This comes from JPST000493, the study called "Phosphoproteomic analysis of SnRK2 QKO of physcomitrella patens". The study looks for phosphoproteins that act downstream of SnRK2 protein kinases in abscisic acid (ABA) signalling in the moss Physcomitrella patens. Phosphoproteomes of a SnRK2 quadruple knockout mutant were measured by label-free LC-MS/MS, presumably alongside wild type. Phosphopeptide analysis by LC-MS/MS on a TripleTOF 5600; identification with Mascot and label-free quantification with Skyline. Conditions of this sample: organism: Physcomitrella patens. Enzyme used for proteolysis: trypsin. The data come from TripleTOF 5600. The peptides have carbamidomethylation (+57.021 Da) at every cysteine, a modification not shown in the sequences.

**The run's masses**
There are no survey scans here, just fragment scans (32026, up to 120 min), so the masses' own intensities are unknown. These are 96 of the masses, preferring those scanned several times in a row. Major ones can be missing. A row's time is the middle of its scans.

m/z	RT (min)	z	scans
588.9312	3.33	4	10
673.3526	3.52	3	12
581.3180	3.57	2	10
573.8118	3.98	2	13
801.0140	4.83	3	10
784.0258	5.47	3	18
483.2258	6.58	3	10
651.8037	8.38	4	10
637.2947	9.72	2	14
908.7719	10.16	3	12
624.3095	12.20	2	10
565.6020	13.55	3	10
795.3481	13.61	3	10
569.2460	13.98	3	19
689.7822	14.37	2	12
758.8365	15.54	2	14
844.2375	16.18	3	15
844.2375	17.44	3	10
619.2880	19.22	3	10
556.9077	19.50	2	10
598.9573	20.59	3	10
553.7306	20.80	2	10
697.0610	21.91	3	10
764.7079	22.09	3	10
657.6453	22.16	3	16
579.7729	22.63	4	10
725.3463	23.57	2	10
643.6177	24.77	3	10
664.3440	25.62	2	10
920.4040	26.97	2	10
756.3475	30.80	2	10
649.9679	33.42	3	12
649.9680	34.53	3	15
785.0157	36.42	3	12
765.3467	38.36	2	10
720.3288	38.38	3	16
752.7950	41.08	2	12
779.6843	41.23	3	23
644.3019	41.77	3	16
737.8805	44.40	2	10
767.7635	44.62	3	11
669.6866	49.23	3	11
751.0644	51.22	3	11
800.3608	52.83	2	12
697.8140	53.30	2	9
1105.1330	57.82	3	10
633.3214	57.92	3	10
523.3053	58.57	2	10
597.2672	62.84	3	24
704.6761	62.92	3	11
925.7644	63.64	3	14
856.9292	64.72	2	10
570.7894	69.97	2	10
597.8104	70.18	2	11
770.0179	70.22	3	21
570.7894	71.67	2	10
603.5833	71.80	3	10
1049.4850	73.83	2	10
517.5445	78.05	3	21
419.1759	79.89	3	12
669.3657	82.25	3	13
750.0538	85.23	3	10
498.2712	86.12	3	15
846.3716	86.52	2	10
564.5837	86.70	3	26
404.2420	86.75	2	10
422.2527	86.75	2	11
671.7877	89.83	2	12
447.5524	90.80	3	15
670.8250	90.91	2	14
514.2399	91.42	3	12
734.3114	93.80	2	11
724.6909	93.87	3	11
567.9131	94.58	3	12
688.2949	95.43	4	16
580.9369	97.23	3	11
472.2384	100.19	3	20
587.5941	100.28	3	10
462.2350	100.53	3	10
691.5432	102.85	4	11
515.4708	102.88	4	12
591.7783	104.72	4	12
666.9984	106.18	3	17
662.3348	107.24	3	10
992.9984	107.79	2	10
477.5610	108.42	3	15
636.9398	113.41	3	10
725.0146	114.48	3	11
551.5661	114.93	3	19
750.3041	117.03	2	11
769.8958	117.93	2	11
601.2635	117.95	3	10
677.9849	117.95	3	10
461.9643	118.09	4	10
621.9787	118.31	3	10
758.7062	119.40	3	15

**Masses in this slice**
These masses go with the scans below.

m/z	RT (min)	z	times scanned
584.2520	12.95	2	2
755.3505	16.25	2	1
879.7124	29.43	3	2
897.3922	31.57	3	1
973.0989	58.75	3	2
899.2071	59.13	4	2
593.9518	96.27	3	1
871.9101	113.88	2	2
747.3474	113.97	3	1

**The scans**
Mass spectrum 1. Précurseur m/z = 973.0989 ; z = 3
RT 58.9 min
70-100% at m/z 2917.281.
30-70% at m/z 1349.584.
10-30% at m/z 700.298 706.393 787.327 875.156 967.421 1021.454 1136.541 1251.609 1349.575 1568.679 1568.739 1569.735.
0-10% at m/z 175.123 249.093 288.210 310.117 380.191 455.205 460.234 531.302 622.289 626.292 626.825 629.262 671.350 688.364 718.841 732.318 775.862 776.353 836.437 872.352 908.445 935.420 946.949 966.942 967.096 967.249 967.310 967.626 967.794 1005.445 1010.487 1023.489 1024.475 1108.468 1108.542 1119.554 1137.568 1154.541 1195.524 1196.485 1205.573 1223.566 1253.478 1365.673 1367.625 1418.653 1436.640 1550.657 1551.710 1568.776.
Putative peptide: EHLLNVSDDLSGSSNPGSSSFSASSS(ph)LR
Assignment confidence: likely
Other possibilities: EHLLNVSDDLSGSSNPGSSSFSASS(ph)SLR [long shot]; EHLLNVSDDLSGSSNPGSSSFSAS(ph)SSLR [long shot]
Marked peaks, assuming the first: 2917.281: precursor; 1349.575: y13; 1251.609: y13-H3PO4; 1136.541: b10; 787.327: y7; 1569.735: b15 M+1; 967.421: precursor-NH3+++; 700.298: y6; 1568.739: b15; 1021.454: y9; 706.393: b6; 380.191: b3; 1108.468: y10; 1010.487: y10-H3PO4; 1550.657: y15; 629.262: y5; 908.445: b8; 1023.489: b9; 732.318: y14++; 1436.640: b14-H2O; 967.096: precursor-H2O+++; 1551.710: b15-NH3; 836.437: y8-H3PO4; 718.841: b14-H2O++; 775.862: b15-H2O++; 455.205: y3; 626.292: y13-H3PO4++; 1005.445: y20++; 1154.541: y12-H3PO4; 776.353: b15-NH3++; 1367.625: b13; 1205.573: b11-H2O

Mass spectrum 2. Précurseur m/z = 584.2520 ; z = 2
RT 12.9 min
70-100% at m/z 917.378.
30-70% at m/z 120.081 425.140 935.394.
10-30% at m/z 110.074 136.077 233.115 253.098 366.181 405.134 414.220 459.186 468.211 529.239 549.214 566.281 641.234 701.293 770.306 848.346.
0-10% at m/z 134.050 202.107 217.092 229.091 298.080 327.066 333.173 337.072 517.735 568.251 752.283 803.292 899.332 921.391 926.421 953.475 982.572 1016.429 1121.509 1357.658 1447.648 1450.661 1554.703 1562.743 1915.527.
Putative peptide: YLHDGDFSVD
Assignment confidence: near certain
Marked peaks: 917.378: b8-H2O; 425.140: internal HDGD; 935.394: b8; 120.081: immonium F; 701.293: b6; 110.074: immonium H; 414.220: b3; 529.239: b4; 136.077: immonium Y; 233.115: y2; 366.181: internal LHD; 517.735: b9++; 568.251: b5-H2O

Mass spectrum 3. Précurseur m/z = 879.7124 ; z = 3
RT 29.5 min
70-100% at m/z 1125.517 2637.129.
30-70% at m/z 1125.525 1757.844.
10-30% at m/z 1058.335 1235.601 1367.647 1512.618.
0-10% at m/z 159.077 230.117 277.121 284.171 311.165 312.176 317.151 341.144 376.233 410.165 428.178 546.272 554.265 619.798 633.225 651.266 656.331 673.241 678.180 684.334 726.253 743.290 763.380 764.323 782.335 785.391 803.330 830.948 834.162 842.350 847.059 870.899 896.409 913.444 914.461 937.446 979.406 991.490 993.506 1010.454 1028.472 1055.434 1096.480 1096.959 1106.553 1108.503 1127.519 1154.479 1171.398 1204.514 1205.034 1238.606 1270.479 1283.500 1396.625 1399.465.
Putative peptide: SAASEGSS(ph)DGELVEIPDQESDAVHK
Assignment confidence: toss-up
Other possibilities: SAASEGS(ph)SDGELVEIPDQESDAVHK [toss-up]
Marked peaks, assuming the first: 2637.129: precursor; 1125.517: y10; 1367.647: y12; 1058.335: b11; 1512.618: b15; 1096.480: y20++; 1028.472: y9; 284.171: y2; 656.331: y6; 785.391: y7; 1238.606: y11; 428.178: b5-H2O; 1171.398: b12; 230.117: b3; 619.798: y11++; 159.077: b2; 913.444: y8; 896.409: y8-NH3; 1204.514: y22++; 1270.479: b13; 1010.454: y9-H2O; 847.059: precursor-H3PO4+++; 341.144: internal PDQ; 554.265: y10-H2O++; 684.334: y12++; 1108.503: y10-NH3; 317.151: b4

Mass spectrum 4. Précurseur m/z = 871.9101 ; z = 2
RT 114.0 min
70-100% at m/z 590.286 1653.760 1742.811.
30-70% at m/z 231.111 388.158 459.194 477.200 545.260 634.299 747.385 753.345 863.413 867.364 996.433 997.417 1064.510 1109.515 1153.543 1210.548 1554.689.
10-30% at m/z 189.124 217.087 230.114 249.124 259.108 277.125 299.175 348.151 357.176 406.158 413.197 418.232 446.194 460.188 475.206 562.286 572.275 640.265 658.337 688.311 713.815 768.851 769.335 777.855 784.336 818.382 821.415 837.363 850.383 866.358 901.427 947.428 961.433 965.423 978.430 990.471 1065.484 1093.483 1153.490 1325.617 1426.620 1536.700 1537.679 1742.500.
Putative peptide: EFEAIYNELTDTQVA
Assignment confidence: near certain
Marked peaks: 1742.811: precursor; 590.286: b5; 1653.760: b14; 1554.689: b13; 459.194: b4-H2O; 477.200: b4; 1109.515: b9; 1153.543: y10; 996.433: b8; 753.345: b6; 388.158: b3-H2O; 747.385: y7; 634.299: y6; 1210.548: b10; 863.413: precursor-NH3++; 189.124: y2; 259.108: b2-H2O; 990.471: y9; 249.124: a2; 572.275: b5-H2O; 418.232: y4; 562.286: a5; 1537.679: b13-NH3; 1536.700: b13-H2O; 406.158: b3; 1426.620: b12; 357.176: internal NEL; 978.430: b8-H2O; 230.114: internal TQ

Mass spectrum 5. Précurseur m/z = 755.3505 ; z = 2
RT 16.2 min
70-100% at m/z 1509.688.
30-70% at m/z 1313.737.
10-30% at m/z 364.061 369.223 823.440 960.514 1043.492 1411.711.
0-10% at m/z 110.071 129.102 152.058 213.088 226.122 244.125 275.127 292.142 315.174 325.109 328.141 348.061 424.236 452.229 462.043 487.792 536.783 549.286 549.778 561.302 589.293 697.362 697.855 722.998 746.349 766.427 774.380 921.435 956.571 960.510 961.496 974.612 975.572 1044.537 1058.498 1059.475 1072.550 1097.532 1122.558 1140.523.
Putative peptide: ATAAHHGGASLS(ph)PPR
Assignment confidence: likely
Other possibilities: ATAAHHGGAS(ph)LSPPR [long shot]
Marked peaks, assuming the first: 823.440: y9-H3PO4; 369.223: y3; 1043.492: b12-H3PO4; 746.349: precursor-H2O++; 452.229: b5; 960.510: y10-H3PO4; 589.293: b6; 549.286: y11-H3PO4++; 424.236: a5; 110.071: immonium H; 766.427: y8-H3PO4; 226.122: b3-H2O; 1058.498: y10; 315.174: b4; 921.435: y9; 774.380: b9; 244.125: b3

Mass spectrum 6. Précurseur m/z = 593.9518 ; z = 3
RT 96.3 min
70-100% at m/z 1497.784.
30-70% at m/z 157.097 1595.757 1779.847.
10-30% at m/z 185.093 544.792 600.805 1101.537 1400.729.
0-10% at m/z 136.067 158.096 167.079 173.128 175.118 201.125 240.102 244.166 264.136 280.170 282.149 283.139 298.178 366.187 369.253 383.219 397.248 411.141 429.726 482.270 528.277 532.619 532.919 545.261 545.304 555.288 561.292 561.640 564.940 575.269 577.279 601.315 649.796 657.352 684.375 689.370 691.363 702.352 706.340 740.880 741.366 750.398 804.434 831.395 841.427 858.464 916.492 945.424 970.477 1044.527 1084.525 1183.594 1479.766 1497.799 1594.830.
Putative peptide: SPPSIVNESSGQVS(ph)RR
Assignment confidence: toss-up
Other possibilities: SPPSIVNES(ph)SGQVSRR [long shot]; SPPSIVNESS(ph)GQVSRR [long shot]
Marked peaks, assuming the first: 1497.784: y14-H3PO4; 1595.757: y14; 1779.847: precursor; 157.097: a2; 185.093: b2; 1400.729: y13-H3PO4; 600.805: y11-H3PO4++; 1101.537: y10-H3PO4; 657.352: y12-H3PO4++; 1594.830: y15-H3PO4; 298.178: internal PSI; 561.292: precursor-H3PO4+++; 167.079: b2-H2O; 482.270: b5; 175.118: y1; 397.248: internal PSIV; 564.940: y15+++; 201.125: internal SI; 264.136: b3-H2O; 858.464: y8-H3PO4; 429.726: y8-H3PO4++; 173.128: internal SI-CO; 282.149: b3; 706.340: y12++; 649.796: y11++

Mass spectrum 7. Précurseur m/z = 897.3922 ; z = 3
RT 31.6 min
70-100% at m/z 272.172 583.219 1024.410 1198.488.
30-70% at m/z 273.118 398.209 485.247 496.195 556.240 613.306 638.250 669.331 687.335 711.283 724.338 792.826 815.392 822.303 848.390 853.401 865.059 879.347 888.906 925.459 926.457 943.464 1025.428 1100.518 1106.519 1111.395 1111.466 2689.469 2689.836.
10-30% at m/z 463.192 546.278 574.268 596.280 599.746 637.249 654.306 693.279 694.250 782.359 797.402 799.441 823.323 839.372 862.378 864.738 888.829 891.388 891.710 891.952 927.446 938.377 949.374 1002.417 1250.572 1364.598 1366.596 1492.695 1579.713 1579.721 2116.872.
Putative peptide: ASGGPGFLQQYGSGGGASSGQQQSGS(ph)PR
Assignment confidence: near certain
Marked peaks: 583.219: y5; 1024.410: y9; 272.172: y2; 1198.488: y11; 943.464: b10; 496.195: y4; 556.240: y10++; 1106.519: b11; 687.335: b8; 711.283: y6; 926.457: y9-H3PO4; 669.331: b8-H2O; 1111.466: y10; 1100.518: y11-H3PO4; 485.247: y5-H3PO4; 815.392: b9; 822.303: y7-NH3; 398.209: y4-H3PO4; 925.459: b10-H2O; 613.306: y6-H3PO4; 792.826: y17++; 273.118: b4; 891.388: precursor-H2O+++; 2116.872: y21; 574.268: b7; 693.279: y6-H2O; 891.710: precursor-NH3+++; 1364.598: b15; 1492.695: b17; 1002.417: y20++; 599.746: y11++; 1250.572: b13; 694.250: y6-NH3; 864.738: precursor-H3PO4+++; 938.377: y19++; 1579.713: b18; 949.374: y8-H2O; 797.402: b9-H2O

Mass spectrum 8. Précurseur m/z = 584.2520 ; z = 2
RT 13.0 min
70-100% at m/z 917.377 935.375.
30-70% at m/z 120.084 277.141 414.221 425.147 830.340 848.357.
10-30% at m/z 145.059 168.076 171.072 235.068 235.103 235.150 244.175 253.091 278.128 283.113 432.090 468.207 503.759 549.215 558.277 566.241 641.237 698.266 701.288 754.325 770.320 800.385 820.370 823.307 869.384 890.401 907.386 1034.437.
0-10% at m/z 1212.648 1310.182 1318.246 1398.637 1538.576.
Putative peptide: YLHDGDFSVD
Assignment confidence: toss-up
Marked peaks: 917.377: b8-H2O; 935.375: b8; 120.084: immonium F; 848.357: b7; 414.221: b3; 830.340: b7-H2O; 701.288: b6; 468.207: b8++

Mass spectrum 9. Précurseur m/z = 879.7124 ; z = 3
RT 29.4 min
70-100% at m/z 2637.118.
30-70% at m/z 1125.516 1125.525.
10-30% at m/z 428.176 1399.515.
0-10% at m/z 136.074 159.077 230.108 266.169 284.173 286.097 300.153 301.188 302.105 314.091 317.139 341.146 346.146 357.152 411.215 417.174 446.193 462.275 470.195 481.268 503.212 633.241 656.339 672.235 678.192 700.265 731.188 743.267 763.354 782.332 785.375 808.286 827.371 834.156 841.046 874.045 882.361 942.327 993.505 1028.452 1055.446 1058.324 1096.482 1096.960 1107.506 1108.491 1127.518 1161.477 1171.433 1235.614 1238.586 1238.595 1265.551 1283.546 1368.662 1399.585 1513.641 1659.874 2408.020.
Putative peptide: SAASEGSS(ph)DGELVEIPDQESDAVHK
Assignment confidence: toss-up
Other possibilities: SAASEGS(ph)SDGELVEIPDQESDAVHK [toss-up]
Marked peaks, assuming the first: 2637.118: precursor; 1125.516: y10; 1399.515: b14; 428.176: b5-H2O; 1238.595: y11; 1171.433: b12; 1096.482: y20++; 284.173: y2; 2408.020: y22; 656.339: y6; 874.045: precursor-NH3+++; 1107.506: y10-H2O; 1058.324: b11; 785.375: y7; 1028.452: y9; 1108.491: y10-NH3; 446.193: b5; 159.077: b2; 341.146: internal PDQ; 503.212: b6

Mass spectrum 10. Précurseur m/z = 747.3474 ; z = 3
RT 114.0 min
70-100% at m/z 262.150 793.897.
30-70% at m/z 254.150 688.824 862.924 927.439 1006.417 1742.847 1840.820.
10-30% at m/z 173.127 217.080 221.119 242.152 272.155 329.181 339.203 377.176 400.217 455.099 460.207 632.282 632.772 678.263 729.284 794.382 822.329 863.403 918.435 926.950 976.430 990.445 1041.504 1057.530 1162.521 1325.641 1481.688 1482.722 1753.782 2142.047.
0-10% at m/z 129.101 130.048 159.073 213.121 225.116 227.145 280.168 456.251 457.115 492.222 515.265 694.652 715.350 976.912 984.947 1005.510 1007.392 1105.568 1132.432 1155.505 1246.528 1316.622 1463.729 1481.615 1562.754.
Putative peptide: ASLQSS(ph)PILTRPSGSGEDDSR
Assignment confidence: very likely
Other possibilities: ASLQS(ph)SPILTRPSGSGEDDSR [long shot]
Marked peaks, assuming the first: 262.150: y2; 793.897: y15++; 1742.847: y17-H3PO4; 1006.417: y10; 1840.820: y17; 688.824: y13++; 254.150: b3-H2O; 400.217: b4; 242.152: internal LQ; 976.430: y18-NH3++; 377.176: y3; 822.329: y8; 678.263: y6; 632.282: y12++; 1162.521: y11; 1753.782: y16; 329.181: internal SLQ; 694.652: y19+++; 984.947: y18++; 1246.528: y12-NH3; 1562.754: b15

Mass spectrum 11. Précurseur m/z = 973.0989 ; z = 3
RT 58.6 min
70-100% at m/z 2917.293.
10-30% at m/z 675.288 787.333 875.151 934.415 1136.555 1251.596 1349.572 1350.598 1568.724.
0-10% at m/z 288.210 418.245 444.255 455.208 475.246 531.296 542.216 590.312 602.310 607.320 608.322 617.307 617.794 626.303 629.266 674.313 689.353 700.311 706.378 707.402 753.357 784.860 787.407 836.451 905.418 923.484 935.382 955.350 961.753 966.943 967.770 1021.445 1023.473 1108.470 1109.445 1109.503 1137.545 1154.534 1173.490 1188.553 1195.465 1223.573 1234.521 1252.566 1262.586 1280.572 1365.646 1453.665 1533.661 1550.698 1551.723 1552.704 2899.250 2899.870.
Putative peptide: EHLLNVSDDLSGSSNPGSSSFSASSS(ph)LR
Assignment confidence: likely
Other possibilities: EHLLNVSDDLSGSSNPGSSSFSASS(ph)SLR [long shot]
Marked peaks, assuming the first: 2917.293: precursor; 1349.572: y13; 675.288: y13++; 1350.598: b13-NH3; 1568.724: b15; 1136.555: b10; 787.333: y7; 1251.596: y13-H3PO4; 934.415: y8; 1021.445: y9; 1550.698: b15-H2O; 1223.573: b11; 689.353: b6-NH3; 706.378: b6; 1023.473: b9; 1108.470: y10; 629.266: y5; 626.303: y13-H3PO4++; 700.311: y6; 1551.723: b15-NH3; 784.860: b15++; 531.296: y5-H3PO4; 1109.503: b22++; 905.418: b18++; 1234.521: y12-H2O; 444.255: y4-H3PO4; 455.208: y3; 1154.534: y12-H3PO4; 607.320: b5; 1188.553: b24++; 1365.646: y14-H3PO4; 1262.586: b12-H2O

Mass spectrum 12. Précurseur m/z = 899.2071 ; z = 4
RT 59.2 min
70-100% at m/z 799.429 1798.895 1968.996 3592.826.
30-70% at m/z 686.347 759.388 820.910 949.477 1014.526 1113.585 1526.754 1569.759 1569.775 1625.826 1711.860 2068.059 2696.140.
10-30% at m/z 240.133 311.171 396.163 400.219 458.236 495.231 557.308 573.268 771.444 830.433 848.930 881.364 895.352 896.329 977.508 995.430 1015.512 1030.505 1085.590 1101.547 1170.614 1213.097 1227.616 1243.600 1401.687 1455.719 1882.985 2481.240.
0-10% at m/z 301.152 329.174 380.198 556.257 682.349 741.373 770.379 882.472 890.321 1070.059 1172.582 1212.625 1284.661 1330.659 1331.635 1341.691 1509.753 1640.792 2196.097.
Putative peptide: RSVDDLITNVGGGGGGAVAVSAAPAASAAAEAAPKEEEK
Assignment confidence: near certain
Marked peaks: 1968.996: y21; 799.429: b7; 1798.895: y19; 1526.754: b17; 1113.585: b10; 1711.860: y18; 2068.059: y22; 1014.526: b9; 1569.775: y16; 949.477: y20++; 759.388: y6; 820.910: y17++; 686.347: b6; 1625.826: b18; 573.268: b5; 848.930: b19++; 2481.240: y29; 1455.719: b16; 240.133: internal AAP; 1882.985: b21; 830.433: y7; 1101.547: y10; 1170.614: b11; 1085.590: a10; 1243.600: y12; 400.219: b7++; 1030.505: y9; 458.236: b4; 1227.616: b12; 1401.687: y14; 977.508: b22++; 557.308: b10++; 311.171: internal AAPA; 882.472: b8-H2O; 1212.625: y28++; 301.152: internal AASA; 1172.582: y11; 1284.661: b13; 1330.659: y13; 1640.792: y17; 380.198: y6++; 1341.691: b14; 2196.097: y24; 741.373: y6-H2O; 1070.059: y23++; 1509.753: b17-NH3

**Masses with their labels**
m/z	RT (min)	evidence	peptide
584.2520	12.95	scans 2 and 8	YLHDGDFSVD
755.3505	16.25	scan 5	ATAAHHGGASLS(ph)PPR (site uncertain)
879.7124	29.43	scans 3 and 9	SAASEGSS(ph)DGELVEIPDQESDAVHK (site uncertain)
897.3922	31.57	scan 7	ASGGPGFLQQYGSGGGASSGQQQSGS(ph)PR
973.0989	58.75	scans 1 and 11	EHLLNVSDDLSGSSNPGSSSFSASSS(ph)LR (site uncertain)
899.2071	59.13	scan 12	RSVDDLITNVGGGGGGAVAVSAAPAASAAAEAAPKEEEK
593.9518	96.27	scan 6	SPPSIVNESSGQVS(ph)RR (site uncertain)
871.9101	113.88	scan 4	EFEAIYNELTDTQVA
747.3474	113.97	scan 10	ASLQSS(ph)PILTRPSGSGEDDSR (site uncertain)